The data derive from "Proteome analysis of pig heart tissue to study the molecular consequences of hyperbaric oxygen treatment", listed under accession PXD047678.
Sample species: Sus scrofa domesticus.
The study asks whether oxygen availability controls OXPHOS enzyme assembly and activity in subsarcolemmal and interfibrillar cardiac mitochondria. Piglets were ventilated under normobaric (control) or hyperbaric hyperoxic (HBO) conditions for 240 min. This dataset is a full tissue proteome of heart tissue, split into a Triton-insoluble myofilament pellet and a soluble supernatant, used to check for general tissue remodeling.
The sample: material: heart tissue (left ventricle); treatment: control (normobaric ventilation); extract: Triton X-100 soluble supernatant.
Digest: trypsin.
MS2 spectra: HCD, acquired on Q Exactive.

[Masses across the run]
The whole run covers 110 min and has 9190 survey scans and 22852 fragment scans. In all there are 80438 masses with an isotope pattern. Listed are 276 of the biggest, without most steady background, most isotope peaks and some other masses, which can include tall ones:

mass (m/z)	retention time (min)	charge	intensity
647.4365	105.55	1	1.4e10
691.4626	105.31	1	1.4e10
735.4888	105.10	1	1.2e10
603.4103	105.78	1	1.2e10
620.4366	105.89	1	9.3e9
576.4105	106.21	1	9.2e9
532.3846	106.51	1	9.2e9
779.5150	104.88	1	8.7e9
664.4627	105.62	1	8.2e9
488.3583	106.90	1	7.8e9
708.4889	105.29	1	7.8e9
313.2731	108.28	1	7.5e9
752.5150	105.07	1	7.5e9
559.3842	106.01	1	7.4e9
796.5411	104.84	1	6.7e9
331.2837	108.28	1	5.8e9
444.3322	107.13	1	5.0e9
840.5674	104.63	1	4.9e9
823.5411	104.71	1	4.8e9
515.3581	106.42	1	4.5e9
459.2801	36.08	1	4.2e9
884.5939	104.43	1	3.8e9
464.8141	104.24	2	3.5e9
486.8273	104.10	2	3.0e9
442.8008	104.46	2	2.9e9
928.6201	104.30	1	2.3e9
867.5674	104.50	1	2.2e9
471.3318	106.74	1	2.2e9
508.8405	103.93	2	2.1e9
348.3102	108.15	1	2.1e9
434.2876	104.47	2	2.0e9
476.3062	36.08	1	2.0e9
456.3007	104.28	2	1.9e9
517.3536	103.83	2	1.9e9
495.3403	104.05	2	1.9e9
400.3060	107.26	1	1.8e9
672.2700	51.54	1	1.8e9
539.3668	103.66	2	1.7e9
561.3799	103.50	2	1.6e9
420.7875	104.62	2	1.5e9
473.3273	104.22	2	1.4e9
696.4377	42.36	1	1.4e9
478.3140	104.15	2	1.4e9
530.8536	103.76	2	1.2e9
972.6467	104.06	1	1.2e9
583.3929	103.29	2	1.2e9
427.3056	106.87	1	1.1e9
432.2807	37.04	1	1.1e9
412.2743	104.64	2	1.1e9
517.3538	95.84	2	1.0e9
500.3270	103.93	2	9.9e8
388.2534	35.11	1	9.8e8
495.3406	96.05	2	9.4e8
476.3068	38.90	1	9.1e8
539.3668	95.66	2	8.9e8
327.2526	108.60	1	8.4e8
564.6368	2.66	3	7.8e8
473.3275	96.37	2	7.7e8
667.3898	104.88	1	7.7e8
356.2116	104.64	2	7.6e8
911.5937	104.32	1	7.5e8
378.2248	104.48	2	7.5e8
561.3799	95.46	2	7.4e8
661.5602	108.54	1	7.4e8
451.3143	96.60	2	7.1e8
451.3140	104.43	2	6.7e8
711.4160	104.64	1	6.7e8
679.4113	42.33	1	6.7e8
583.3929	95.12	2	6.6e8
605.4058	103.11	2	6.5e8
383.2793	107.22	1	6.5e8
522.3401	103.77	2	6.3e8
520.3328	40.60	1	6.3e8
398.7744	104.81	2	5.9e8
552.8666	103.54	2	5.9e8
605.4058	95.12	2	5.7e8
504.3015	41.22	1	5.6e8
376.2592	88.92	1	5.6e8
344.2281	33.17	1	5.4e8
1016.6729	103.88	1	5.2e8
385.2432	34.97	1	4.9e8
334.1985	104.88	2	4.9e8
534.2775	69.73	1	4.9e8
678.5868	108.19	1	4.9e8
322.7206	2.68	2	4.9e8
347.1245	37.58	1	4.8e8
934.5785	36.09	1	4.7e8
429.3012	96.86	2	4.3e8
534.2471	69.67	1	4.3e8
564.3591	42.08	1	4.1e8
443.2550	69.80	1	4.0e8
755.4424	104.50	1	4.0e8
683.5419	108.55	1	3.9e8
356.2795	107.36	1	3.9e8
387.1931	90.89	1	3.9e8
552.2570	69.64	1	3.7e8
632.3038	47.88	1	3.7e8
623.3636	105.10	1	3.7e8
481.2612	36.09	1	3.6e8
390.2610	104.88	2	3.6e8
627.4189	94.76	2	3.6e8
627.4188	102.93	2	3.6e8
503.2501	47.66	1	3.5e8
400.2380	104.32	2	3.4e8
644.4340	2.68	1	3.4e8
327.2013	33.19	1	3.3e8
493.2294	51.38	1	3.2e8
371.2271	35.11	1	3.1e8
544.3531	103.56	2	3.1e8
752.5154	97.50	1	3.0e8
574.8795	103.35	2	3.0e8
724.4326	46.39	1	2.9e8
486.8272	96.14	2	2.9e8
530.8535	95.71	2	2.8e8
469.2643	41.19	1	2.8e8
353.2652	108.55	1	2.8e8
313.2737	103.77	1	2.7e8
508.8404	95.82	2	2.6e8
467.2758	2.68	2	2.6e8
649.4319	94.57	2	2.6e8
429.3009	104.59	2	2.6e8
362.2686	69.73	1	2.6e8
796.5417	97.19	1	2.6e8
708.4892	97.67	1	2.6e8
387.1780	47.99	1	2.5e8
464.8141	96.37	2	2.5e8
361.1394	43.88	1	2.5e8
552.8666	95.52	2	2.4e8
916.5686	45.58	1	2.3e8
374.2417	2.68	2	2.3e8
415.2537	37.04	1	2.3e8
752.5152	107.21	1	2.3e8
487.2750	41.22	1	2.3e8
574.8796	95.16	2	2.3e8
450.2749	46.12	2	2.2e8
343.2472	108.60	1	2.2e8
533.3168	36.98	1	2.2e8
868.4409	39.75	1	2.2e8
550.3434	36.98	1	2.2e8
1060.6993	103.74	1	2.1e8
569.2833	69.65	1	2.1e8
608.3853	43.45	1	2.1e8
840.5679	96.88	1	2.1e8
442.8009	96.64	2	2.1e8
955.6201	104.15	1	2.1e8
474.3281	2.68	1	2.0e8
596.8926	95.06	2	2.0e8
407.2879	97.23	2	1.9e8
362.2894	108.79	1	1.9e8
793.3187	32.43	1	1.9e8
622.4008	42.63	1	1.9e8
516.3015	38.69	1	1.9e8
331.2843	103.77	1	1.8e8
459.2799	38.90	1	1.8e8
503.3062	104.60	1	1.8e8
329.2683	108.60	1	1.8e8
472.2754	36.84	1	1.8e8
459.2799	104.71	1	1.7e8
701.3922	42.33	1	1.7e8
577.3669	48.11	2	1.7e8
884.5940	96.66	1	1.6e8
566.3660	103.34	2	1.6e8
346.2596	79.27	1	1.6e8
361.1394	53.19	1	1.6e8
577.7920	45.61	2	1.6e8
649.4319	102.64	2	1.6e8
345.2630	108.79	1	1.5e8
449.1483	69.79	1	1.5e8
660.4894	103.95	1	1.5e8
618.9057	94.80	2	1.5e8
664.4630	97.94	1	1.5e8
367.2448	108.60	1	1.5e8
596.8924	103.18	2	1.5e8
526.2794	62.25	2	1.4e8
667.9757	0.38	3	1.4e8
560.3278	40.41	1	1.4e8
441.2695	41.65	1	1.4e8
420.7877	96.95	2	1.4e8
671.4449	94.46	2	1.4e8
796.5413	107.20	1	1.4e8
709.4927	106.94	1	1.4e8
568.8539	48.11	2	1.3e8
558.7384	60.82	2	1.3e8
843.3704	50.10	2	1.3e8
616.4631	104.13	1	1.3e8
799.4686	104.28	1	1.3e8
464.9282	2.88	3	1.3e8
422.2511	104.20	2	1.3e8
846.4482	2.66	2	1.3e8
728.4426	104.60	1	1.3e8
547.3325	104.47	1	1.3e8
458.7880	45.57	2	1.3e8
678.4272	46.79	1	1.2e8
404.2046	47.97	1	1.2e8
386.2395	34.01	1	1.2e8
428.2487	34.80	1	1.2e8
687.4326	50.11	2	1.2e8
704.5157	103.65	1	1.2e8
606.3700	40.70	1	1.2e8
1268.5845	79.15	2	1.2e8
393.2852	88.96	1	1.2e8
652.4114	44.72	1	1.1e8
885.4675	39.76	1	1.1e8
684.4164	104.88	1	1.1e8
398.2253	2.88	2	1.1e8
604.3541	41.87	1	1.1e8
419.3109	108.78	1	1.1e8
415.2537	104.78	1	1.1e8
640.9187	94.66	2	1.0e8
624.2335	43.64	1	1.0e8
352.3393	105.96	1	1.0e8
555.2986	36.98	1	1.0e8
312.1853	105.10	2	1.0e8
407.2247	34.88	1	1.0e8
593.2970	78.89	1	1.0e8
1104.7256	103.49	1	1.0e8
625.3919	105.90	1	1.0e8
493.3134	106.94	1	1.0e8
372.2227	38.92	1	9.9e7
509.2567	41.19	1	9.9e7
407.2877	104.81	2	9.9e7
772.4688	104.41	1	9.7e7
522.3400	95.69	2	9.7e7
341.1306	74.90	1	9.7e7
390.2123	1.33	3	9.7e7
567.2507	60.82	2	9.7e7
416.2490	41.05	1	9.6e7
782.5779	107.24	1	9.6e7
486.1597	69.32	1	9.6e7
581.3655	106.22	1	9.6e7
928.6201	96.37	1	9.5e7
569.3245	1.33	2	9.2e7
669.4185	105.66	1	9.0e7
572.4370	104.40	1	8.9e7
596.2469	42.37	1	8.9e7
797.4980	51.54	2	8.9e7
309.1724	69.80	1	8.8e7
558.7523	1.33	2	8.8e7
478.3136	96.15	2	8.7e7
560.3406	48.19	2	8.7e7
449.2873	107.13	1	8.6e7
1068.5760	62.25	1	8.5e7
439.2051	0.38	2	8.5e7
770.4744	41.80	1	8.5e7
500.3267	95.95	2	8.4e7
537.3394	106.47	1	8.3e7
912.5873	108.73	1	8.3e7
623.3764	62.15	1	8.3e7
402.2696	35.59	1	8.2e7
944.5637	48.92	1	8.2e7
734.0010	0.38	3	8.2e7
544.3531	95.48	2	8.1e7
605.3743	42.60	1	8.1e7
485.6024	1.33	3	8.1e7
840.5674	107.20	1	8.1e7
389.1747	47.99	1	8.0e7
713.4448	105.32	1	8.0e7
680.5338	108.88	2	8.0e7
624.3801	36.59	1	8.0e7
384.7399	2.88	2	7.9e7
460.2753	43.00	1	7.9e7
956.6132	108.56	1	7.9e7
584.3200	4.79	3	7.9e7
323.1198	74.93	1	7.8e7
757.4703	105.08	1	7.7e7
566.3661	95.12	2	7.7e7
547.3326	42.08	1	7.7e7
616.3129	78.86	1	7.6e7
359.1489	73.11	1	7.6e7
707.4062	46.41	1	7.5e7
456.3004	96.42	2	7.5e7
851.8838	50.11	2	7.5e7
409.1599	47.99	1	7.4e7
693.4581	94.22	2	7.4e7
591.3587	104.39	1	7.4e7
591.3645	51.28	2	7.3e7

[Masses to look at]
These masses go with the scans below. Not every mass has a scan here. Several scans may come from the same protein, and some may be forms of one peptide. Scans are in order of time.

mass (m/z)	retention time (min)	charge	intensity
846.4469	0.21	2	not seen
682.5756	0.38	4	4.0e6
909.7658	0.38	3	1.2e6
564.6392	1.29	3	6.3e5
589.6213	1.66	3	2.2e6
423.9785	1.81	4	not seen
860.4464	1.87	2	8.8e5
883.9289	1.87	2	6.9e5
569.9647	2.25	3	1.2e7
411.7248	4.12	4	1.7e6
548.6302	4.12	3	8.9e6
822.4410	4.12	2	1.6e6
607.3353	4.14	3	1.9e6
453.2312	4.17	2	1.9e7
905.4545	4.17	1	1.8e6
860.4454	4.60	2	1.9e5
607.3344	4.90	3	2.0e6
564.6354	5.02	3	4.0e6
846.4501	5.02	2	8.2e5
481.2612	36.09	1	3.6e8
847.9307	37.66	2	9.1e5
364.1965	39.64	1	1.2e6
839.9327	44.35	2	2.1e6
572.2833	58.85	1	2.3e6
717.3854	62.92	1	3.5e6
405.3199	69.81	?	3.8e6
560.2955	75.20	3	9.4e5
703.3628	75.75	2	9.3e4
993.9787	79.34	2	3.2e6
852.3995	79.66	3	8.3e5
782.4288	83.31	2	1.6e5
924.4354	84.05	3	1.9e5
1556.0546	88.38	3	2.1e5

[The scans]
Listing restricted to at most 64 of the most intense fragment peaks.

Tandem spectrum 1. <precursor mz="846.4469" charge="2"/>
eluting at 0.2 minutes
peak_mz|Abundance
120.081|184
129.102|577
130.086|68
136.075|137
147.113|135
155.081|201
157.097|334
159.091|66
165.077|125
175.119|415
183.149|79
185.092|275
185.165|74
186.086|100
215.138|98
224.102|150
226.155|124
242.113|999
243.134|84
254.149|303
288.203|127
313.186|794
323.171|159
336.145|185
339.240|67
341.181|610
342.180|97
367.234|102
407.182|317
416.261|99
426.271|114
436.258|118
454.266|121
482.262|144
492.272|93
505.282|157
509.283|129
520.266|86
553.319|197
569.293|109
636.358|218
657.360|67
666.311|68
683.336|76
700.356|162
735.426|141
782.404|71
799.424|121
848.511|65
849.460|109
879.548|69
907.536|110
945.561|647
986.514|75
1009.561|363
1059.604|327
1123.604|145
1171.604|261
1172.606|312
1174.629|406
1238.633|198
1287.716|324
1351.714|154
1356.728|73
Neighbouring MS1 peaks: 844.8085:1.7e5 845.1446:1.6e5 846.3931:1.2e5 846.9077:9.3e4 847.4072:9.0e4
Best candidate: SPGVIDNPLVM(+15.99)HQLR
Match probability: 99%
Protein: Myosin-7 (MYH7, P79293)
Annotation: 242.113 = b3, 313.186 = a4, 945.561 = y8-CH4SO, 341.181 = b4, 175.119 = y1, 1174.629 = y10-CH4SO, 1009.561 = y8, 157.097 = a2, 1059.604 = y9-CH4SO, 1287.716 = y11-CH4SO, 254.149 = internal PGV, 185.092 = b2, 636.358 = y5-CH4SO, 155.081 = internal PG, 1238.633 = y10, 553.319 = y4, 700.356 = y5, 323.171 = b4-H2O, 505.282 = y8^2, 1351.714 = y11, 224.102 = b3-H2O, 1123.604 = y9, 482.262 = internal PGVID, 735.426 = y6-CH4SO, 288.203 = y2, 454.266 = b5, 799.424 = y6, 436.258 = b5-H2O, 426.271 = a5, 569.293 = b6, 367.234 = internal PGVI, 416.261 = y3, 683.336 = b7, 782.404 = y6-NH3, 666.311 = b7-NH3, 848.511 = y7-CH4SO

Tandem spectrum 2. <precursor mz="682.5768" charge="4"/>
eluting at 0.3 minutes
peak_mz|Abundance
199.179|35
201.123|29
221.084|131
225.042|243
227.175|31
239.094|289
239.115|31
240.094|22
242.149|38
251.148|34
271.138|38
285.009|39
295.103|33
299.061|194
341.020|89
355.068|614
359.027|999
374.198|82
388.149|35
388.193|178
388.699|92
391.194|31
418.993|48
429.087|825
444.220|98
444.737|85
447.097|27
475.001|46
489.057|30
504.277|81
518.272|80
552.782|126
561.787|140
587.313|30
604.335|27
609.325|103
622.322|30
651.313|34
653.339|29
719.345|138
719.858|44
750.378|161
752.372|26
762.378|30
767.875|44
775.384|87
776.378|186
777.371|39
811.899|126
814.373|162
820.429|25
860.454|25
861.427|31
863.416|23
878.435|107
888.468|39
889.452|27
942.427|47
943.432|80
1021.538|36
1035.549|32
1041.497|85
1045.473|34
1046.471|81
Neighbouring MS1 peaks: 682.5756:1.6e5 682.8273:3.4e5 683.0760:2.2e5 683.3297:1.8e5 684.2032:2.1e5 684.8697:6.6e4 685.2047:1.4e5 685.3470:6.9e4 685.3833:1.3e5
Best candidate: RSEAPPHIFSISDNAYQYM(+15.99)LTDR
Match probability: 99%
Protein: Myosin-7 (MYH7, P79293)
Annotation: 776.378 = b14^2, 388.193 = b7^2, 814.373 = y6, 750.378 = y6-CH4SO, 561.787 = b10^2, 552.782 = b10-H2O^2, 811.899 = b15^2, 878.435 = y7-CH4SO, 609.325 = b11-H2O^2, 444.220 = b4, 775.384 = b7, 444.737 = b8^2, 1041.497 = y8-CH4SO, 504.277 = y4, 518.272 = b9^2, 942.427 = y7, 767.875 = b14-NH3^2, 888.468 = b8, 271.138 = b5^2, 388.149 = internal SDNA, 651.313 = y5, 1045.473 = y17^2, 391.194 = y3, 587.313 = y5-CH4SO, 653.339 = b12-NH3^2

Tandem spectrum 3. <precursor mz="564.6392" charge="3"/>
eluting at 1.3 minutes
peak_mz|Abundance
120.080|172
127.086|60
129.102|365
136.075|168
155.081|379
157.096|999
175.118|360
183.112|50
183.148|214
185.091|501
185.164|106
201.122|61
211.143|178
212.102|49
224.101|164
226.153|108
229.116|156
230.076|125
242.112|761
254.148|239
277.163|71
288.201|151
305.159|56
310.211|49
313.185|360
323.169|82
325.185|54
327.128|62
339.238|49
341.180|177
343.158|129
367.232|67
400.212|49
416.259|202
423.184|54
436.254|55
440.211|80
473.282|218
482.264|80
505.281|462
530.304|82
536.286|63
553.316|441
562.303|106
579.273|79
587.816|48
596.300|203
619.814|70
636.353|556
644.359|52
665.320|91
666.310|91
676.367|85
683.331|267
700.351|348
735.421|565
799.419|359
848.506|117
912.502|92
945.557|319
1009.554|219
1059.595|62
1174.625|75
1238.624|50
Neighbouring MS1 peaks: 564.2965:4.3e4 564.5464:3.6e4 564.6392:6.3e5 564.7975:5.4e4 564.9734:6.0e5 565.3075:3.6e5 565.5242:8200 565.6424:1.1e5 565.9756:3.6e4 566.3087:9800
The same neutral mass as scan 1, in a different charge state. The peaks in common include scan 1's y2, y3, y4, y5, y6, y8, y8^2 and y10.
Best candidate: SPGVIDNPLVM(+15.99)HQLR
Match probability: 90%
Protein: Myosin-7 (MYH7, P79293)
Annotation: 157.096 = a2, 242.112 = b3, 735.421 = y6-CH4SO, 636.353 = y5-CH4SO, 185.091 = b2, 505.281 = y8^2, 553.316 = y4, 155.081 = internal PG, 175.118 = y1, 313.185 = a4, 799.419 = y6, 700.351 = y5, 945.557 = y8-CH4SO, 683.331 = b7, 254.148 = internal PGV, 1009.554 = y8, 473.282 = y8-CH4SO^2, 183.148 = internal PL-CO, 596.300 = internal PGVIDN, 416.259 = y3, 211.143 = internal PL, 341.180 = b4, 224.101 = b3-H2O, 229.116 = internal ID, 288.201 = y2, 343.158 = internal IDN, 230.076 = internal DN, 848.506 = y7-CH4SO, 562.303 = y9^2, 912.502 = y7, 666.310 = b7-NH3, 665.320 = b7-H2O, 323.169 = b4-H2O, 530.304 = y9-CH4SO^2, 440.211 = internal IDNP, 1174.625 = y10-CH4SO, 277.163 = y4^2, 619.814 = y10^2, 367.232 = internal PGVI, 536.286 = y4-NH3, 327.128 = internal DNP, 1059.595 = y9-CH4SO, 201.122 = internal ID-CO, 127.086 = internal PG-CO, 436.254 = b5-H2O, 325.185 = internal NPL, 1238.624 = y10, 400.212 = y6^2, 212.102 = internal NP, 310.211 = internal PLV, 587.816 = y10-CH4SO^2

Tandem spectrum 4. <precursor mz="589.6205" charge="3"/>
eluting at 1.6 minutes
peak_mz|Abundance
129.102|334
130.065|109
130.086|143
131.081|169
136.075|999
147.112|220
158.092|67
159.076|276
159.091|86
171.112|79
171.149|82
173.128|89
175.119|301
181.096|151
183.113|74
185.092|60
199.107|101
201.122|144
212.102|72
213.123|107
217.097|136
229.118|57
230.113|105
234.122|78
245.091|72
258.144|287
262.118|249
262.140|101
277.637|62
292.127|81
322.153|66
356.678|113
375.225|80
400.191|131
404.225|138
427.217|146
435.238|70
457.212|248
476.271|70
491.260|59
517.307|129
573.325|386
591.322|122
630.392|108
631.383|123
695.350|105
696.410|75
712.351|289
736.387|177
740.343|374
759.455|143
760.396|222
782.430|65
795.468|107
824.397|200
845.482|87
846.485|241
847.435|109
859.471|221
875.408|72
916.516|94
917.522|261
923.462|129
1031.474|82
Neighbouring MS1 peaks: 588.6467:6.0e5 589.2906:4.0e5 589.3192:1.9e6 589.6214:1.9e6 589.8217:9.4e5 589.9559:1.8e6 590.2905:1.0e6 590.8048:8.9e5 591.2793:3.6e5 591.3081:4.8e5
Best candidate: ARGDGPWYQYPTIDK
Match probability: 99%
Protein: NADH dehydrogenase [ubiquinone] 1 beta subcomplex subunit 5, mitochondrial (NDUFB5, A0A8D0U647)
Annotation: 136.075 = immonium Y, 573.325 = y5, 740.343 = b7, 129.102 = y1-H2O, 712.351 = a7, 457.212 = b5, 147.112 = y1, 736.387 = y6, 427.217 = internal PTID, 130.086 = y1-NH3, 400.191 = b4, 847.435 = y7-NH3, 262.140 = y2, 159.091 = immonium W, 1031.474 = b9, 375.225 = y3, 476.271 = y4, 277.637 = b6^2
Further peaks fit a co-eluting peptide: FNASQLITQR, 2+, precursor 589.32. Ions: 175.119 = y1, 262.118 = b2, 404.225 = y3, 517.307 = y4, 630.392 = y5, 845.482 = y7, 916.516 = y8

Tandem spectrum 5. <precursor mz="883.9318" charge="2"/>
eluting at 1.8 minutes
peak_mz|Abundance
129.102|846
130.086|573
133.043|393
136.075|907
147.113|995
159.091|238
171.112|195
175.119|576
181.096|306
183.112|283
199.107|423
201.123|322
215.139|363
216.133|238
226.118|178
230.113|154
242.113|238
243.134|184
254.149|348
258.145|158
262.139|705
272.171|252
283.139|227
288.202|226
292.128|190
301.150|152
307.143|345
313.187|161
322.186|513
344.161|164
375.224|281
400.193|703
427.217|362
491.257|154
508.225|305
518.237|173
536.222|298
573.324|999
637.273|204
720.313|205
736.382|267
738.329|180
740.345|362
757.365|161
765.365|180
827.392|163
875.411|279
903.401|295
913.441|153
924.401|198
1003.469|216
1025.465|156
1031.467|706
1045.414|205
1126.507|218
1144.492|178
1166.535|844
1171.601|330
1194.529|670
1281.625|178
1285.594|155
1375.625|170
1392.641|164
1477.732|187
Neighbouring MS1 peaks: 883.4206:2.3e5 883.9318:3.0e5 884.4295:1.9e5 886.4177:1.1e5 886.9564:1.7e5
The same neutral mass as scan 4, in a different charge state and at about the same time. Recurring here: scan 4's b4, b7, b9, y1, y2, y3, y5 and y6.
Best candidate: ARGDGPWYQYPTIDK
Match probability: 99%
Protein: NADH dehydrogenase [ubiquinone] 1 beta subcomplex subunit 5, mitochondrial (NDUFB5, A0A8D0U647)
Annotation: 573.324 = y5, 147.113 = y1, 136.075 = immonium Y, 129.102 = y1-H2O, 1166.535 = a10, 1031.467 = b9, 262.139 = y2, 400.193 = b4, 1194.529 = b10, 130.086 = y1-NH3, 427.217 = internal PTID, 740.345 = b7, 903.401 = b8, 375.224 = y3, 875.411 = prec-NH3^2, 736.382 = y6, 159.091 = immonium W, 1003.469 = a9, 1392.641 = b12

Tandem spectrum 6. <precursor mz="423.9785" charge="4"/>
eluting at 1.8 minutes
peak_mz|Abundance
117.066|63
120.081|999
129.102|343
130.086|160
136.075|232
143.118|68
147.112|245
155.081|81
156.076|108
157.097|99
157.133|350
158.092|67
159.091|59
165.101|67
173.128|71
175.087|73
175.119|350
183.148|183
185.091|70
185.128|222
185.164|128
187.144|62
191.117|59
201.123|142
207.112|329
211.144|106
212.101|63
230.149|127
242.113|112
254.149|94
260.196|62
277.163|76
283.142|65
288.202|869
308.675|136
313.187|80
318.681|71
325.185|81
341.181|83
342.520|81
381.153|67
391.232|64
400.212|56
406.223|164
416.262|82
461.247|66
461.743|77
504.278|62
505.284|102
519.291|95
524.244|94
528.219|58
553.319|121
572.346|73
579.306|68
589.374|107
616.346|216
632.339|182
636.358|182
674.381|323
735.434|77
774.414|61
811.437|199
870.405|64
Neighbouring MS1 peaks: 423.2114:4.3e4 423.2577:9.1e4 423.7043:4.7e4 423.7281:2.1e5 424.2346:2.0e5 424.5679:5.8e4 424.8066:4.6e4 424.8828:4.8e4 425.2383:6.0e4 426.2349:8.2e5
Best candidate: SPGVIDNPLVM(+15.99)HQLR via the M+1 peak
Match probability: 98%
Protein: Myosin-7 (MYH7, P79293)
Annotation: 288.202 = y2, 175.119 = y1, 636.358 = y5-CH4SO, 553.319 = y4, 242.113 = b3, 505.284 = y8^2, 157.097 = a2, 254.149 = internal PGV, 341.181 = b4, 416.262 = y3, 325.185 = internal NPL, 313.187 = a4, 277.163 = y4^2, 185.091 = b2, 158.092 = y1-NH3, 400.212 = y6^2

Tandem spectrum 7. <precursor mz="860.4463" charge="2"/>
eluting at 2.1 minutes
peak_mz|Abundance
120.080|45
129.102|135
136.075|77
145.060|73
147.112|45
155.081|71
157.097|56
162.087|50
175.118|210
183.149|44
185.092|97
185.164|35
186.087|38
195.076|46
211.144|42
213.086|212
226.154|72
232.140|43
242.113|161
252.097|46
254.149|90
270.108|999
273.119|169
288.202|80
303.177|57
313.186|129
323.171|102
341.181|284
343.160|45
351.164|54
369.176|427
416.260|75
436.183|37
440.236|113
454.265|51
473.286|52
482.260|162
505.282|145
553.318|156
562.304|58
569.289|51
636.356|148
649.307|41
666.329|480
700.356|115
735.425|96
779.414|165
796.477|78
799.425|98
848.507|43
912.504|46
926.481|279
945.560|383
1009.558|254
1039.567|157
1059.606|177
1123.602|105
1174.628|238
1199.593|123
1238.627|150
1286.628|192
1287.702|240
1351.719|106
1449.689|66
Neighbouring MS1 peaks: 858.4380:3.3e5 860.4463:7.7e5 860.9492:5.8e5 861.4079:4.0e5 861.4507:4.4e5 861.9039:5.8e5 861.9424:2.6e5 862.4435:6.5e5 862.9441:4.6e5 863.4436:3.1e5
Relative to scan 3, this peptide measures about 27.98 Da heavier. Recurring here: that scan's y4, y5, y6, y7, y8, y8^2, y9^2 and y10.
Best candidate: (+27.99)-SPGVIDNPLVM(+15.99)HQLR
Match probability: 60%
Other contenders: S(+27.99)PGVIDNPLVM(+15.99)HQLR, probability 30%
The peaks do not settle the modification site.
Protein: Myosin-7 (MYH7, P79293)
Annotation, taking the likeliest candidate: 270.108 = b3, 369.176 = b4, 945.560 = y8-CH4SO, 341.181 = a4, 1009.558 = y8, 1174.628 = y10-CH4SO, 213.086 = b2, 175.118 = y1, 1059.606 = y9-CH4SO, 482.260 = b5, 242.113 = a3, 553.318 = y4, 1238.627 = y10, 636.356 = y5-CH4SO, 505.282 = y8^2, 129.102 = internal GV-CO, 700.356 = y5, 1351.719 = y11, 1123.602 = y9, 799.425 = y6, 185.092 = a2, 735.425 = y6-CH4SO, 254.149 = internal PGV, 288.202 = y2, 416.260 = y3, 155.081 = internal PG, 562.304 = y9^2, 157.097 = internal GV, 351.164 = b4-H2O, 473.286 = y8-CH4SO^2, 454.265 = a5, 252.097 = b3-H2O, 912.504 = y7, 195.076 = b2-H2O, 343.160 = internal IDN, 183.149 = internal PL-CO, 848.507 = y7-CH4SO, 211.144 = internal PL

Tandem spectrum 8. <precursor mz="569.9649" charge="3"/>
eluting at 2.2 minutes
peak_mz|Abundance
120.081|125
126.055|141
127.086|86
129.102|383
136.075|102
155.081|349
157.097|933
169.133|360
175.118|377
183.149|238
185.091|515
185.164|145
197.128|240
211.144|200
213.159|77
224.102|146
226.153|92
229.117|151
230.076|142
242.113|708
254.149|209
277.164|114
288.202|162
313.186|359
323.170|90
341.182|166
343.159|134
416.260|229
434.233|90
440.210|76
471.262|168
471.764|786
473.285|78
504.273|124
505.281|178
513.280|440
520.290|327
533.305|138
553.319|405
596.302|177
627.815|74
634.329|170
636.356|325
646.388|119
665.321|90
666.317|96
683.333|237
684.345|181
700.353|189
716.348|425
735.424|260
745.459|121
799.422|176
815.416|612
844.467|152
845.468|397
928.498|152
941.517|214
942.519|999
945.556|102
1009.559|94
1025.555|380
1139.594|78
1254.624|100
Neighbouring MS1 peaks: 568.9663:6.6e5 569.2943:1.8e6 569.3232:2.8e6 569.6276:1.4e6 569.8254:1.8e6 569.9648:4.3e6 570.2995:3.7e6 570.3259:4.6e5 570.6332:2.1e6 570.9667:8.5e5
Best candidate: SPGVIDNP(+15.99)LVM(+15.99)HQLR
Match probability: 45%
Protein: Myosin-7 (MYH7, P79293), if the peptide is right
Annotation: 157.097 = a2, 242.113 = b3, 185.091 = b2, 513.280 = y8^2, 553.319 = y4, 1025.555 = y8, 175.118 = y1, 313.186 = a4, 636.356 = y5-CH4SO, 735.424 = y6-CH4SO, 683.333 = b7, 416.260 = y3, 254.149 = internal PGV, 700.353 = y5, 596.302 = internal PGVIDN, 799.422 = y6, 341.182 = b4, 288.202 = y2, 224.102 = b3-H2O, 343.159 = internal IDN, 277.164 = y4^2, 1254.624 = y10, 323.170 = b4-H2O, 665.321 = b7-H2O, 1139.594 = y9, 627.815 = y10^2

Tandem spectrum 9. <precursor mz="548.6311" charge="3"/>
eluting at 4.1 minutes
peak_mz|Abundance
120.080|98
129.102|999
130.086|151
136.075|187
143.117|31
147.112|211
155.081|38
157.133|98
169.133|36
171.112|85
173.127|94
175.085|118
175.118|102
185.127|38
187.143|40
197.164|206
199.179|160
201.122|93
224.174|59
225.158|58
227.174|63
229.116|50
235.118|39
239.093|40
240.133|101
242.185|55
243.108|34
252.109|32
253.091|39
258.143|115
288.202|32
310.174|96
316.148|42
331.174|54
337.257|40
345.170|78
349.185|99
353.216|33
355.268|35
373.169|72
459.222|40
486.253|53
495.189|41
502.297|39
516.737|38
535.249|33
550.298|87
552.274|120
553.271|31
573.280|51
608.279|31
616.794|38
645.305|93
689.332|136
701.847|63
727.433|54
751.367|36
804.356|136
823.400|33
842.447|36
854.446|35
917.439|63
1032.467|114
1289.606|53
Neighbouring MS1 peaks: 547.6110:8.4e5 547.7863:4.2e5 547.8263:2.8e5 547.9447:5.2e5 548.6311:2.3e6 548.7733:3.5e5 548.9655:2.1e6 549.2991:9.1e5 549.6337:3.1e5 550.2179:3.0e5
Best candidate: KLLGSLDIDHNQYK
Match probability: 99%
Protein: Myosin-7 (MYH7, P79293)
Annotation: 129.102 = y1-H2O, 147.112 = y1, 136.075 = immonium Y, 130.086 = y1-NH3, 804.356 = y6, 689.332 = y5, 552.274 = y4, 258.143 = internal LGS, 1032.467 = y8, 240.133 = internal LGS-H2O, 310.174 = y2, 645.305 = y11^2, 345.170 = y5^2, 373.169 = internal GSLD, 701.847 = y12^2, 917.439 = y7, 224.174 = b2-H2O, 225.158 = b2-NH3, 242.185 = b2, 727.433 = b7, 1289.606 = y11, 573.280 = y9^2, 316.148 = internal SLD, 495.189 = internal DHNQ, 337.257 = b3-H2O, 459.222 = y7^2, 516.737 = y8^2, 616.794 = y10^2, 169.133 = b3-H2O^2, 355.268 = b3, 535.249 = y4-NH3, 608.279 = y10-NH3^2

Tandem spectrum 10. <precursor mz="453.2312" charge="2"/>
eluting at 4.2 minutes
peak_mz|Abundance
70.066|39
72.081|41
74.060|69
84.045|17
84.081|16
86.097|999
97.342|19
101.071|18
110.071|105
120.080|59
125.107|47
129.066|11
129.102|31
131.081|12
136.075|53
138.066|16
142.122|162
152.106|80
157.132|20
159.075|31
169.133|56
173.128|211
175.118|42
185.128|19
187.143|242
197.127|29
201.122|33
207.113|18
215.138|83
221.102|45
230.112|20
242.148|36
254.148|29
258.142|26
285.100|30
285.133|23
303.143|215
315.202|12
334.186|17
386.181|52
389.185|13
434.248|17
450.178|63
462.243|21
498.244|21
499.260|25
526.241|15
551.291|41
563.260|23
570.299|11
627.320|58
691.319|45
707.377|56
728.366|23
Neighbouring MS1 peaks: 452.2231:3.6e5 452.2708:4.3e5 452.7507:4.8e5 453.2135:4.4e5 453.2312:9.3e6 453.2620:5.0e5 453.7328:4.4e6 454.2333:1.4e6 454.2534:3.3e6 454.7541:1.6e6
Best candidate: LTGAIM(+15.99)HF
Match probability: 98%
Protein: Myosin-7 (MYH7, P79293)
Annotation: 86.097 = immonium L/I, 187.143 = a2, 303.143 = y2, 110.071 = immonium H, 215.138 = b2, 74.060 = immonium T, 450.178 = y3, 120.080 = immonium F, 627.320 = y6-CH4SO, 386.181 = y3-CH4SO, 691.319 = y6, 242.148 = internal GAI, 159.075 = internal TG, 285.100 = internal M(+15.99)H, 254.148 = b3-H2O, 197.127 = b2-H2O, 499.260 = y4-CH4SO, 563.260 = y4, 285.133 = y2-H2O, 728.366 = y7-CH4SO, 230.112 = internal TGA, 157.132 = internal AI-CO, 185.128 = internal AI, 101.071 = internal GA-CO, 389.185 = internal GAIM(+15.99), 131.081 = internal TG-CO, 129.066 = internal GA, 570.299 = y5-CH4SO

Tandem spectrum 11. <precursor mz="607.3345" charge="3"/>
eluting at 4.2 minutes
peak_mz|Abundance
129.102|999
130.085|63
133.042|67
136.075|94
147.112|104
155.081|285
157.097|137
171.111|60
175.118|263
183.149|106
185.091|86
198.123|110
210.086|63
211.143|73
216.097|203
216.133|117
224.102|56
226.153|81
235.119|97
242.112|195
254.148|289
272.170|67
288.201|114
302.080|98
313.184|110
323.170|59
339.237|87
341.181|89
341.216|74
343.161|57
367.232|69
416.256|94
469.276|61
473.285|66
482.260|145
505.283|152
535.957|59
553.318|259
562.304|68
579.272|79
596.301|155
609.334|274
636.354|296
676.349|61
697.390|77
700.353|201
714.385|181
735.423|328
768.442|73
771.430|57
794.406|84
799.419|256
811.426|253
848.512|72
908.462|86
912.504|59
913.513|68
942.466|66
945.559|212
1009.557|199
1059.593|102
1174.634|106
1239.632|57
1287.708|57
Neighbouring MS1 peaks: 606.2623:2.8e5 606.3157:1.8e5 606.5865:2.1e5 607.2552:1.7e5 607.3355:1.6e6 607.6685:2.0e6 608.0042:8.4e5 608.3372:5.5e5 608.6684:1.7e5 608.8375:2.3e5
Compared with scan 3, the neutral mass is about 128.09 Da heavier. Recurring here: that scan's y3, y4, y5, y6, y7, y8, y8^2 and y9^2. Shifted by that mass: that scan's b2 to 313.184 (b3 here), b4 to 469.276 (b5 here), b7 to 811.426 (b8 here).
Best candidate: KSPGVIDNPLVM(+15.99)HQLR
Match probability: 99%
Protein: Myosin-7 (MYH7, P79293)
Annotation: 735.423 = y6-CH4SO, 636.354 = y5-CH4SO, 254.148 = internal PGV, 175.118 = y1, 553.318 = y4, 799.419 = y6, 811.426 = b8, 945.559 = y8-CH4SO, 700.353 = y5, 1009.557 = y8, 242.112 = internal SPG, 596.301 = internal PGVIDN, 505.283 = y8^2, 482.260 = internal PGVID, 157.097 = b3^2, 216.133 = b2, 288.201 = y2, 313.184 = b3, 198.123 = b2-H2O, 1174.634 = y10-CH4SO, 1059.593 = y9-CH4SO, 416.256 = y3, 341.181 = internal SPGV, 794.406 = b8-NH3, 697.390 = b7, 848.512 = y7-CH4SO, 367.232 = internal PGVI, 562.304 = y9^2, 913.513 = y7 isotope, 473.285 = y8-CH4SO^2, 469.276 = b5, 912.504 = y7, 343.161 = internal IDN, 1287.708 = y11-CH4SO, 224.102 = internal SPG-H2O

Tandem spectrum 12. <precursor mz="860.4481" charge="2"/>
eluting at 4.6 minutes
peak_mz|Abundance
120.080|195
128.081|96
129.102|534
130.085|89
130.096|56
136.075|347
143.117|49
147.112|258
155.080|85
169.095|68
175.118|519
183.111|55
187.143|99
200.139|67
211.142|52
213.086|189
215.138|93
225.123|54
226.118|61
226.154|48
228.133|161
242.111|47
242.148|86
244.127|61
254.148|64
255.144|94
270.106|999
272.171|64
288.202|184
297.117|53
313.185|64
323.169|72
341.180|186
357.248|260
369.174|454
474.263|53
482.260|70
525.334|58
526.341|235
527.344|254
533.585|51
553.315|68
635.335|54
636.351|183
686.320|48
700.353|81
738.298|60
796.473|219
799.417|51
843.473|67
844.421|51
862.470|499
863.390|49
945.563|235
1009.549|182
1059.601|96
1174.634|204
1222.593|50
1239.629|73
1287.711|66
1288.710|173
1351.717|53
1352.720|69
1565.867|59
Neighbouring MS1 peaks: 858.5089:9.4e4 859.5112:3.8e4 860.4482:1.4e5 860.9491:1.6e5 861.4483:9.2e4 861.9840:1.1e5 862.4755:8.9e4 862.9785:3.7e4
Against scan 3, the neutral mass is about 27.99 Da heavier. Recurring here: that scan's y1, y2, y4, y5, y6 and y8. Shifted by that mass: scan 3's b4 to 369.174.
Best candidate: (+27.99)-SPGVIDNPLVM(+15.99)HQLR
Match probability: 75%
Other contenders: S(+27.99)PGVIDNPLVM(+15.99)HQLR, probability 15%
The peaks do not settle the modification site.
Protein: Myosin-7 (MYH7, P79293)
Annotation, taking the likeliest candidate: 270.106 = b3, 175.118 = y1, 369.174 = b4, 945.563 = y8-CH4SO, 213.086 = b2, 341.180 = a4, 288.202 = y2, 636.351 = y5-CH4SO, 1009.549 = y8, 1059.601 = y9-CH4SO, 700.353 = y5, 482.260 = b5, 1352.720 = y11 isotope, 553.315 = y4, 1287.711 = y11-CH4SO, 254.148 = internal PGV, 1351.717 = y11, 799.417 = y6, 242.111 = a3

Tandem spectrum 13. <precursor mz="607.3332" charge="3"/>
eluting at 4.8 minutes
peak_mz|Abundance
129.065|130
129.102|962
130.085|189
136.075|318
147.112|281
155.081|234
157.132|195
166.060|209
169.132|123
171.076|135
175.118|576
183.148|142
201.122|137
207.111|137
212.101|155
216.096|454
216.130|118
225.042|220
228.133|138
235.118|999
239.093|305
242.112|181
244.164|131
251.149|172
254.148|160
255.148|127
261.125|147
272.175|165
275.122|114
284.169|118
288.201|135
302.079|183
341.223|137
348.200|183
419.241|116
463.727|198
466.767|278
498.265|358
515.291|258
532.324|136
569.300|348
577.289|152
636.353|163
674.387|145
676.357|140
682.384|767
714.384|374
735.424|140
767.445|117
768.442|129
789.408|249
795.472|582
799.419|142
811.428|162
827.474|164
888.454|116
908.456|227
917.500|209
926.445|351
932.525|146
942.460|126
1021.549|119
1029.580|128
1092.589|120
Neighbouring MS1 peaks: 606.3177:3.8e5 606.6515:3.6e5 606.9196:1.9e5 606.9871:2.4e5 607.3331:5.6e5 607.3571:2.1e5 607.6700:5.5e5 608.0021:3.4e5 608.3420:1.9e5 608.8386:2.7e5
The same precursor as scan 11. Shared peaks include that scan's b2, b8, y1, y2 and y6.
Best candidate: KSPGVIDNPLVM(+15.99)HQLR
Match probability: 70%
Protein: Myosin-7 (MYH7, P79293), if the peptide is right
Annotation: 175.118 = y1, 636.353 = y5-CH4SO, 811.428 = b8, 799.419 = y6, 676.357 = y11^2, 735.424 = y6-CH4SO, 288.201 = y2, 1021.549 = b10, 216.130 = b2

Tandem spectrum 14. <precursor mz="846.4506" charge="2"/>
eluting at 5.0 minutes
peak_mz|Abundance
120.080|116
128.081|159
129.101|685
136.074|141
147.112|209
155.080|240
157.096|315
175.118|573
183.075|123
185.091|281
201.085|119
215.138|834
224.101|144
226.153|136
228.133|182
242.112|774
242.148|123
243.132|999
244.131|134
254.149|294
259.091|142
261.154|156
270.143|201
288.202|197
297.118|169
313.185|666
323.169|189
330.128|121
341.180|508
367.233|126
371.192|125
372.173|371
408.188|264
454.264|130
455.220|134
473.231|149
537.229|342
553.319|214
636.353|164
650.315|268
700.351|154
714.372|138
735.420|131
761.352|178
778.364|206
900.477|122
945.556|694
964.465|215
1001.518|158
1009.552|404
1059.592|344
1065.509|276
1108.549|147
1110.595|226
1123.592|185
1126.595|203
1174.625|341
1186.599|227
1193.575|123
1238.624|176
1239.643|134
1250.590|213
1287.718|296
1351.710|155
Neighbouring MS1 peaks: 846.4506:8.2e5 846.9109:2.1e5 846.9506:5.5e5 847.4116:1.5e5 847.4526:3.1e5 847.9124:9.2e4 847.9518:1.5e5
The same precursor as scan 1, but 5 min later. Recurring here: that scan's y1, y2, y4, y5, y8, y9, y10 and y11.
Best candidate: SPGVIDNPLVM(+15.99)HQLR
Match probability: 99%
Protein: Myosin-7 (MYH7, P79293)
Annotation: 242.112 = b3, 945.556 = y8-CH4SO, 313.185 = a4, 175.118 = y1, 341.180 = b4, 1009.552 = y8, 1174.625 = y10-CH4SO, 157.096 = a2, 1287.718 = y11-CH4SO, 254.149 = internal PGV, 185.091 = b2, 553.319 = y4, 288.202 = y2, 323.169 = b4-H2O, 1123.592 = y9, 1238.624 = y10, 636.353 = y5-CH4SO, 1351.710 = y11, 700.351 = y5, 224.101 = b3-H2O, 735.420 = y6-CH4SO, 454.264 = b5, 367.233 = internal PGVI
Further peaks fit a co-eluting peptide: LEEAGGATSVQIEM(+15.99)NK, 2+, precursor 846.91. Ions: 147.112 = y1, 243.132 = b2, 261.154 = y2, 372.173 = b3, 408.188 = y3, 537.229 = y4, 650.315 = y5, 1193.575 = y11, 1250.590 = y12

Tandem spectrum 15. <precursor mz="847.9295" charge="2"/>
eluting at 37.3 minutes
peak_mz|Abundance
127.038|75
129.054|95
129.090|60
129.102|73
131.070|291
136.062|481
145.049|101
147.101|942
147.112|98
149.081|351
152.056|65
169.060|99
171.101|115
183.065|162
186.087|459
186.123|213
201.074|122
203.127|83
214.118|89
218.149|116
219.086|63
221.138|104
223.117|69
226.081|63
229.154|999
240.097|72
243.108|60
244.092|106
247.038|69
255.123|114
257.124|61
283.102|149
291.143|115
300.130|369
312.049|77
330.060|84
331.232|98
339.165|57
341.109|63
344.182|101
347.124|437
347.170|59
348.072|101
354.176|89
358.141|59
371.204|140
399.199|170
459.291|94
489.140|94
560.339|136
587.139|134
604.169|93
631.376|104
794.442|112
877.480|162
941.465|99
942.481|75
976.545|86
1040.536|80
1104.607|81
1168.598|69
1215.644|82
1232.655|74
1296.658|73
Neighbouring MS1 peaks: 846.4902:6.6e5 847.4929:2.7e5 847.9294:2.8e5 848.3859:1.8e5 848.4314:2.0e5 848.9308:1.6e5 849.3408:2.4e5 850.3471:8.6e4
Best candidate: GQNVQQVM(+15.99)YATGALAK
Match probability: 99%
Protein: Myosin-7 (MYH7, P79293)
Annotation: 186.087 = b2, 300.130 = b3, 399.199 = b4, 877.480 = y9-CH4SO, 283.102 = b3-NH3, 371.204 = a4, 560.339 = y6, 218.149 = y2, 794.442 = y8, 631.376 = y7, 169.060 = b2-NH3, 941.465 = y9, 331.232 = y3, 147.112 = y1, 459.291 = y5, 976.545 = y10-CH4SO, 1104.607 = y11-CH4SO, 1040.536 = y10, 1232.655 = y12-CH4SO, 129.102 = y1-H2O, 1296.658 = y12, 1168.598 = y11

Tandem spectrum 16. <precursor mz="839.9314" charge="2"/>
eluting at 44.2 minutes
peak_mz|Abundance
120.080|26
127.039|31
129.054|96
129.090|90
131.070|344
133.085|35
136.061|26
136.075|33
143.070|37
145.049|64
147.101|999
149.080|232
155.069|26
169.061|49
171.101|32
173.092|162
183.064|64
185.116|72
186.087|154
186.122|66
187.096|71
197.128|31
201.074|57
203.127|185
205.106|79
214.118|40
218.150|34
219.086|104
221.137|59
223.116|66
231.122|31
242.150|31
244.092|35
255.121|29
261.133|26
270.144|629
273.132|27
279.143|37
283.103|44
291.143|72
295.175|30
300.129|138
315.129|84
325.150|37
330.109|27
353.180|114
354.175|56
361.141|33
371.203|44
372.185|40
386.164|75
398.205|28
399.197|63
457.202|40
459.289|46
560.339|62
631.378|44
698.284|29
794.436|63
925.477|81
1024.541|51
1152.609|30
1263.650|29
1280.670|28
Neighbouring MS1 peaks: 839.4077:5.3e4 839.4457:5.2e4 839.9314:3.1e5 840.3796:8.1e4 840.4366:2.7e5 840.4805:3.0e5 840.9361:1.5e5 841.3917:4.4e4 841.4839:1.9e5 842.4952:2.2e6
Against scan 15, the neutral mass is about 16.00 Da lighter. Shared peaks include that scan's b2, b3, b4, y2, y5, y6, y7 and y8. Shifted by that mass: that scan's y9 to 925.477, y10 to 1024.541, y11 to 1152.609, y12 to 1280.670.
Best candidate: GQNVQQVMYATGALAK
Match probability: 99%
Protein: Myosin-7 (MYH7, P79293)
Annotation: 186.087 = b2, 300.129 = b3, 925.477 = y9, 399.197 = b4, 794.436 = y8, 560.339 = y6, 1024.541 = y10, 169.061 = b2-NH3, 459.289 = y5, 631.378 = y7, 283.103 = b3-NH3, 371.203 = a4, 218.150 = y2, 136.075 = immonium Y, 1152.609 = y11, 1263.650 = y12-NH3, 1280.670 = y12

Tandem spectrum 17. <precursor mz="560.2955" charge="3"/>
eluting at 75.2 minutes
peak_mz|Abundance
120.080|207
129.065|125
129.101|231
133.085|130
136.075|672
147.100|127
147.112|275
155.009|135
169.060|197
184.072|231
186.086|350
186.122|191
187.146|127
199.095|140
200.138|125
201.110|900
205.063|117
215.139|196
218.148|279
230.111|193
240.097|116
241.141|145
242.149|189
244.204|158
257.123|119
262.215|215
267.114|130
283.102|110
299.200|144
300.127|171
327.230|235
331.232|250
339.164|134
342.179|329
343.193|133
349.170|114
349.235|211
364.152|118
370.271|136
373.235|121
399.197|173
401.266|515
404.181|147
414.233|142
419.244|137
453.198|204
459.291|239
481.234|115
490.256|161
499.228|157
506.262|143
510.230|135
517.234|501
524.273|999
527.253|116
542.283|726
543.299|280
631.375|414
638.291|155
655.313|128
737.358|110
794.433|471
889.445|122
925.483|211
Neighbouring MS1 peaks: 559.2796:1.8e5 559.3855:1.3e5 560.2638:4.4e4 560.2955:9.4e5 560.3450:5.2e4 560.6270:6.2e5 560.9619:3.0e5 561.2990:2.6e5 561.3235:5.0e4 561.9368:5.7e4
Same neutral mass as scan 16, at another charge, but 31 min later. Shared peaks include scan 16's b2, b3, b4, y2, y5, y7, y8 and y9.
Best candidate: GQNVQQVMYATGALAK
Match probability: 90%
Protein: Myosin-7 (MYH7, P79293)
Annotation: 136.075 = immonium Y, 794.433 = y8, 631.375 = y7, 186.086 = b2, 218.148 = y2, 147.112 = y1, 331.232 = y3, 459.291 = y5, 129.101 = y1-H2O, 925.483 = y9, 169.060 = b2-NH3, 230.111 = internal ATG, 242.149 = internal GAL, 399.197 = b4, 300.127 = b3, 638.291 = b6-NH3, 510.230 = b5-NH3, 343.193 = internal TGAL, 655.313 = b6, 200.138 = y2-H2O, 527.253 = b5, 283.102 = b3-NH3, 737.358 = b7-NH3

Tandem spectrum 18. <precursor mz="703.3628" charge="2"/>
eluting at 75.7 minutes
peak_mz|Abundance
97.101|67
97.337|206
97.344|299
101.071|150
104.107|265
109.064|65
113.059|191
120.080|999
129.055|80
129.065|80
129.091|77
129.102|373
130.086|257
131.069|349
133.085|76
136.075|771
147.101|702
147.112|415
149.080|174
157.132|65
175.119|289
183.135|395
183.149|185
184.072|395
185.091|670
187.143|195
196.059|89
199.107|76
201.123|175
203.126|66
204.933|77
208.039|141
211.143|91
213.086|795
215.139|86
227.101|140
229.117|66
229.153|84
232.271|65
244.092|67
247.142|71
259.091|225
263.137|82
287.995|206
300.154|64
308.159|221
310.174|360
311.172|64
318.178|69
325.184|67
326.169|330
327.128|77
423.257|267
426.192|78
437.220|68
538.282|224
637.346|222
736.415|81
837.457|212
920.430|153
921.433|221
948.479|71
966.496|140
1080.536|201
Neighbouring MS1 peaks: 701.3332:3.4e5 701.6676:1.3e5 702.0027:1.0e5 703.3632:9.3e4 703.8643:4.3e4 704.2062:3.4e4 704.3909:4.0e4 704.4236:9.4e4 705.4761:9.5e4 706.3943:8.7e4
Best candidate: DPLNETVVDLYK
Match probability: 99%
Protein: Myosin-7 (MYH7, P79293)
Annotation: 213.086 = b2, 136.075 = immonium Y, 185.091 = a2, 147.112 = y1, 129.102 = y1-H2O, 310.174 = y2, 326.169 = b3, 423.257 = y3, 130.086 = y1-NH3, 538.282 = y4, 637.346 = y5, 308.159 = b3-H2O, 837.457 = y7, 1080.536 = y9, 966.496 = y8, 736.415 = y6, 948.479 = y8-H2O, 325.184 = internal PLN

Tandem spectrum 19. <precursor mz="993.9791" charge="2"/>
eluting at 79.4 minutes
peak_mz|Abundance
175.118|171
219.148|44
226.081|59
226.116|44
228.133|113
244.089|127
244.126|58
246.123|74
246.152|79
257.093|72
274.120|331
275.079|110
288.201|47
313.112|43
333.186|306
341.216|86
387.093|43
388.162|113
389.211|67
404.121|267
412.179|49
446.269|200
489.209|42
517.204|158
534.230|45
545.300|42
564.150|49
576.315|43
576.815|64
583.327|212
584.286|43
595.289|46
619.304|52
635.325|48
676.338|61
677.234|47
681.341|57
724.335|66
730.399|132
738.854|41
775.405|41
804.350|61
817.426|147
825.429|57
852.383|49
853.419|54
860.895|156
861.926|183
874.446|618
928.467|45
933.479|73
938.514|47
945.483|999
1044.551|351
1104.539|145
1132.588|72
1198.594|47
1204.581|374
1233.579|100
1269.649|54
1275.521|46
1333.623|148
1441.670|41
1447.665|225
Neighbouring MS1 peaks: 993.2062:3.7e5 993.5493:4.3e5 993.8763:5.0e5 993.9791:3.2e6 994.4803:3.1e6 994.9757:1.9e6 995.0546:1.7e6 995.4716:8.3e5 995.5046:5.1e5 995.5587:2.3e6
Best candidate: M(+15.99)EGDLNEIEIQLSHANR via the M+2 peak
Match probability: 50%
Other contenders: EEEQLRQERDEEQLR, probability 10%
Another sequence also explains some of the peaks.
Protein: a variant or close relative of Myosin-7 (MYH7, P79293), if the peptide is right
Annotation, taking the likeliest candidate: 175.118 = y1, 817.426 = y14-H2O^2, 825.429 = y7, 938.514 = y8, 584.286 = y5

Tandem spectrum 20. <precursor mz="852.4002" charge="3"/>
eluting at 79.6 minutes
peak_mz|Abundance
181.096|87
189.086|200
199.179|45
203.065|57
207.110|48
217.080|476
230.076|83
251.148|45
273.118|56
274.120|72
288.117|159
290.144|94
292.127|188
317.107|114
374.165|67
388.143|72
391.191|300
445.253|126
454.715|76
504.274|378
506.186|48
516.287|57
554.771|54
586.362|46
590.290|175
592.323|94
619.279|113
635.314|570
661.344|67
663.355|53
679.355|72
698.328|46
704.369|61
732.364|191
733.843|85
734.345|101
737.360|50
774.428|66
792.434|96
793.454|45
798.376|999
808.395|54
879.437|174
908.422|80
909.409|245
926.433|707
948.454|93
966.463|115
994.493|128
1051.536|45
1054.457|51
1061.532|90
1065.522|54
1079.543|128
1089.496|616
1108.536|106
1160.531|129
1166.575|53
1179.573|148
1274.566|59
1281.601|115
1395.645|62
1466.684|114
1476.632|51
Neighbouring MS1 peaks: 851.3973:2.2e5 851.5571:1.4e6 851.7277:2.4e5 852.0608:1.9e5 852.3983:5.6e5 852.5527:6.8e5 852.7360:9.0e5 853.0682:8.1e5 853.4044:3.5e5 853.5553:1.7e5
Best candidate: SEAPPHIFSISDNAYQYMLTDR
Match probability: 99%
Protein: Myosin-7 (MYH7, P79293)
Annotation: 798.376 = y6, 926.433 = y7, 1089.496 = y8, 635.314 = y5, 217.080 = b2, 504.274 = y4, 391.191 = y3, 909.409 = y7-NH3, 189.086 = a2, 732.364 = b7, 292.127 = internal YQ, 879.437 = b8, 288.117 = b3, 1160.531 = y9, 1079.543 = b10, 445.253 = internal PPHI, 966.463 = b9, 1281.601 = b12, 1466.684 = b14, 317.107 = internal SDN, 619.279 = b6, 734.345 = b14^2 isotope, 592.323 = internal PPHIF, 290.144 = y2, 948.454 = b9-H2O, 1061.532 = b10-H2O, 733.843 = b14^2, 230.076 = internal DN, 908.422 = y7-H2O, 454.715 = y7-H2O^2, 388.143 = internal SDNA, 679.355 = internal PPHIFS, 374.165 = y3-NH3, 1395.645 = b13, 704.369 = a7, 1274.566 = y10, 203.065 = internal SD, 273.118 = y2-NH3, 1166.575 = b11, 1476.632 = y12, 698.328 = b13^2, 251.148 = internal HI

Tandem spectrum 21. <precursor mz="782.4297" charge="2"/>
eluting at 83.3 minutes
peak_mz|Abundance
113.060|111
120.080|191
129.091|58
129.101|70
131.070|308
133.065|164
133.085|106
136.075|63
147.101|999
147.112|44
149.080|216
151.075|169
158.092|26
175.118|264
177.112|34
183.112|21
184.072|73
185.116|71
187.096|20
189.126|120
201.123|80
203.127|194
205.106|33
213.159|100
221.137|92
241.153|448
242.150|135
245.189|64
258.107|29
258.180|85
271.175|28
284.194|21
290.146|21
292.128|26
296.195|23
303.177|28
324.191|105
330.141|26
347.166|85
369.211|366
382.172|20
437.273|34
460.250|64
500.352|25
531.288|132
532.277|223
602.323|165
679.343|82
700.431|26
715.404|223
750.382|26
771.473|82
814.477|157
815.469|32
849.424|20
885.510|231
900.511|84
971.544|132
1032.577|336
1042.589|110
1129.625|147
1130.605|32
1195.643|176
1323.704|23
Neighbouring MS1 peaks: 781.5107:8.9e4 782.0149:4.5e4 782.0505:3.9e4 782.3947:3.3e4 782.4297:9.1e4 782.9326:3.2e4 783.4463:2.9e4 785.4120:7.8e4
Best candidate: (+27.99)-VIQYFAVIAAIGDR
Match probability: 90%
Protein: Myosin-7 (MYH7, P79293)
Annotation: 241.153 = b2, 369.211 = b3, 1032.577 = y10, 175.118 = y1, 885.510 = y9, 532.277 = b4, 715.404 = y7, 120.080 = immonium F, 1195.643 = y11, 602.323 = y6, 814.477 = y8, 242.150 = internal IQ, 531.288 = y5, 213.159 = a2, 347.166 = y3, 679.343 = b5, 460.250 = y4, 136.075 = immonium Y, 158.092 = y1-NH3, 292.128 = internal QY, 330.141 = y3-NH3, 750.382 = b6, 1323.704 = y12, 290.146 = y2, 284.194 = internal AVI, 382.172 = internal YFA

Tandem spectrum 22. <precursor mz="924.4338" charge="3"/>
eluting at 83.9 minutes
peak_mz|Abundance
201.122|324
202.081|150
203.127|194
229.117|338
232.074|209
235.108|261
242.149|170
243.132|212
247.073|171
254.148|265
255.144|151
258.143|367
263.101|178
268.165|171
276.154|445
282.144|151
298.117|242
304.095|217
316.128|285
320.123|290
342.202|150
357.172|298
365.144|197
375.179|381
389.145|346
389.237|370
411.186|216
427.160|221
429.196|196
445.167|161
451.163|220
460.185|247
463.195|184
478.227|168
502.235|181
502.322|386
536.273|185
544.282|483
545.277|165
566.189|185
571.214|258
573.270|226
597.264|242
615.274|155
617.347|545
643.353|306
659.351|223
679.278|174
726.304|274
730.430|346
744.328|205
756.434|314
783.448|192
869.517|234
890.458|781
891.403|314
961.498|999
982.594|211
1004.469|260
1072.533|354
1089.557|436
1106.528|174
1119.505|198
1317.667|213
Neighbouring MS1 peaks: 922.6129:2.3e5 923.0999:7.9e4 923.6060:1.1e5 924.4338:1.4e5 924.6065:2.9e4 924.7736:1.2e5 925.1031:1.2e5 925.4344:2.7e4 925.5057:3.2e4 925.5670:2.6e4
Best candidate: EGIEWEFIDFGMDLQAC(+57.02)IDLIEK
Match probability: 99%
Protein: Myosin-7 (MYH7, P79293)
Annotation: 961.498 = y8, 890.458 = y7, 617.347 = y5, 276.154 = y2, 1089.557 = y9, 502.322 = y4, 389.237 = y3, 258.143 = y2-H2O, 1072.533 = y9-NH3, 730.430 = y6, 389.145 = internal C(+57.02)ID, 229.117 = internal ID, 201.122 = internal ID-CO, 320.123 = internal DFG, 316.128 = internal EW, 726.304 = b6-H2O, 235.108 = internal DF-CO, 1004.469 = b8, 460.185 = internal AC(+57.02)ID, 298.117 = internal EW-H2O, 597.264 = b5-H2O, 427.160 = internal EWE-H2O, 451.163 = internal DFGM, 304.095 = internal GMD, 411.186 = b4-H2O, 1317.667 = y11, 243.132 = internal IE, 232.074 = internal AC(+57.02), 1119.505 = b9, 429.196 = b4, 536.273 = y9-H2O^2, 463.195 = internal WEF, 263.101 = internal DF, 247.073 = internal MD, 242.149 = internal LQ, 545.277 = y9^2, 445.167 = internal EWE, 615.274 = b5, 282.144 = b3-H2O, 342.202 = internal IDL

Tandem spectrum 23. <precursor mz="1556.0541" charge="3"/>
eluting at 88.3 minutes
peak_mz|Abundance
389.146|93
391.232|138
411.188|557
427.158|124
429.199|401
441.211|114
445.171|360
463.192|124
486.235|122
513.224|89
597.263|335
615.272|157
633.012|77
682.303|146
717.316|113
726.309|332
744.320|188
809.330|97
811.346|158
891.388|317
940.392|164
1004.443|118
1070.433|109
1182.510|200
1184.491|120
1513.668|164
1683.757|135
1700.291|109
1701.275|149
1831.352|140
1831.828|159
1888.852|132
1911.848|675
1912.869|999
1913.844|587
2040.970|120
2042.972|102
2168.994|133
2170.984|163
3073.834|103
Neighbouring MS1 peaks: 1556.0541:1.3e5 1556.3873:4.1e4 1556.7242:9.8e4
Best candidate: EGIEWEFIDFGMDLQ(+0.98)AC(+57.02)IDLIEKPMGIMSILEEEC(+57.02)MFPK via the M+1 peak
Match probability: 60%
Other contenders: EGIEWEFIDFGMDLQAC(+57.02)IDLIEKPMGIMSILEEEC(+57.02)MFPK via the M+2 peak, probability 30%
The 1 Da shift has two readings: isotope or deamidation.
Protein: Myosin-7 (MYH7, P79293)
Annotation, taking the likeliest candidate: 1911.848 = y16, 411.188 = b4-H2O, 429.199 = b4, 445.171 = internal EWE, 597.263 = b5-H2O, 726.309 = b6-H2O, 891.388 = b7, 1182.510 = y9, 744.320 = b6, 940.392 = y7, 1513.668 = y12, 811.346 = y6, 615.272 = b5, 682.303 = y5, 1831.352 = y31^2, 391.232 = y3, 1683.757 = y14, 2168.994 = y18, 427.158 = internal EWE-H2O, 486.235 = internal GIEW, 1700.291 = y29^2, 389.146 = internal C(+57.02)ID

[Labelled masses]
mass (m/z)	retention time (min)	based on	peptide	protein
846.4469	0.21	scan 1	SPGVIDNPLVM(+15.99)HQLR	MYH7
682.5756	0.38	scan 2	RSEAPPHIFSISDNAYQYM(+15.99)LTDR	MYH7
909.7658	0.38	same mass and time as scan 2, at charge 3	RSEAPPHIFSISDNAYQYM(+15.99)LTDR	MYH7
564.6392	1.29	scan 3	SPGVIDNPLVM(+15.99)HQLR	MYH7
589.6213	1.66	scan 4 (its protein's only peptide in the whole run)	ARGDGPWYQYPTIDK	NDUFB5 (rests on one peptide)
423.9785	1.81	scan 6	SPGVIDNPLVM(+15.99)HQLR via the M+1 peak	MYH7
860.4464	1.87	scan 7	(+27.99)-SPGVIDNPLVM(+15.99)HQLR (site uncertain)	MYH7
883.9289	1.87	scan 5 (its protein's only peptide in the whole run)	ARGDGPWYQYPTIDK	NDUFB5 (rests on one peptide)
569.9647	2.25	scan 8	SPGVIDNP(+15.99)LVM(+15.99)HQLR (only a guess)	MYH7, if the peptide is right
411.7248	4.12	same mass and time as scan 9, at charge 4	KLLGSLDIDHNQYK	MYH7
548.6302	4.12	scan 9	KLLGSLDIDHNQYK	MYH7
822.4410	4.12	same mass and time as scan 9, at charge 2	KLLGSLDIDHNQYK	MYH7
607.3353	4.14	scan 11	KSPGVIDNPLVM(+15.99)HQLR	MYH7
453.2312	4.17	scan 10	LTGAIM(+15.99)HF	MYH7
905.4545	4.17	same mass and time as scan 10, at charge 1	LTGAIM(+15.99)HF	MYH7
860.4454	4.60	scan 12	(+27.99)-SPGVIDNPLVM(+15.99)HQLR (site uncertain)	MYH7
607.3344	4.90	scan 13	KSPGVIDNPLVM(+15.99)HQLR (uncertain)	MYH7, if the peptide is right
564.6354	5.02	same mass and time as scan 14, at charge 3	SPGVIDNPLVM(+15.99)HQLR	MYH7
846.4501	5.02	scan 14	SPGVIDNPLVM(+15.99)HQLR	MYH7
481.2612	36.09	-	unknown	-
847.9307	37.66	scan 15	GQNVQQVM(+15.99)YATGALAK	MYH7
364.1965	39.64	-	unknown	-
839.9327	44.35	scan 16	GQNVQQVMYATGALAK	MYH7
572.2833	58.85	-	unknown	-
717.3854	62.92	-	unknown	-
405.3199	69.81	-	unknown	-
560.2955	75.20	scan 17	GQNVQQVMYATGALAK	MYH7
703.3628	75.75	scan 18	DPLNETVVDLYK	MYH7
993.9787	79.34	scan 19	M(+15.99)EGDLNEIEIQLSHANR via the M+2 peak (uncertain)	a variant or close relative of MYH7, if the peptide is right
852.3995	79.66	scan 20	SEAPPHIFSISDNAYQYMLTDR	MYH7
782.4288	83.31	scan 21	(+27.99)-VIQYFAVIAAIGDR	MYH7
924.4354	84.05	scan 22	EGIEWEFIDFGMDLQAC(+57.02)IDLIEK	MYH7
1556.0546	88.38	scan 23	EGIEWEFIDFGMDLQ(+0.98)AC(+57.02)IDLIEKPMGIMSILEEEC(+57.02)MFPK via the M+1 peak (uncertain)	MYH7

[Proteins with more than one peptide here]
- Scans 1, 2, 3, 6, 7, 9, 10, 11, 12, 14, 15, 16, 17, 18, 20, 21, 22 and 23: 11 peptides of Myosin-7 (MYH7, P79293). These scans cover residues 147-169, 191-204, 352-359, 414-429, 504-542, 599-610, 679-694 and 744-757 of its 1935 residues. Scans 8, 13 and 19 may belong here too.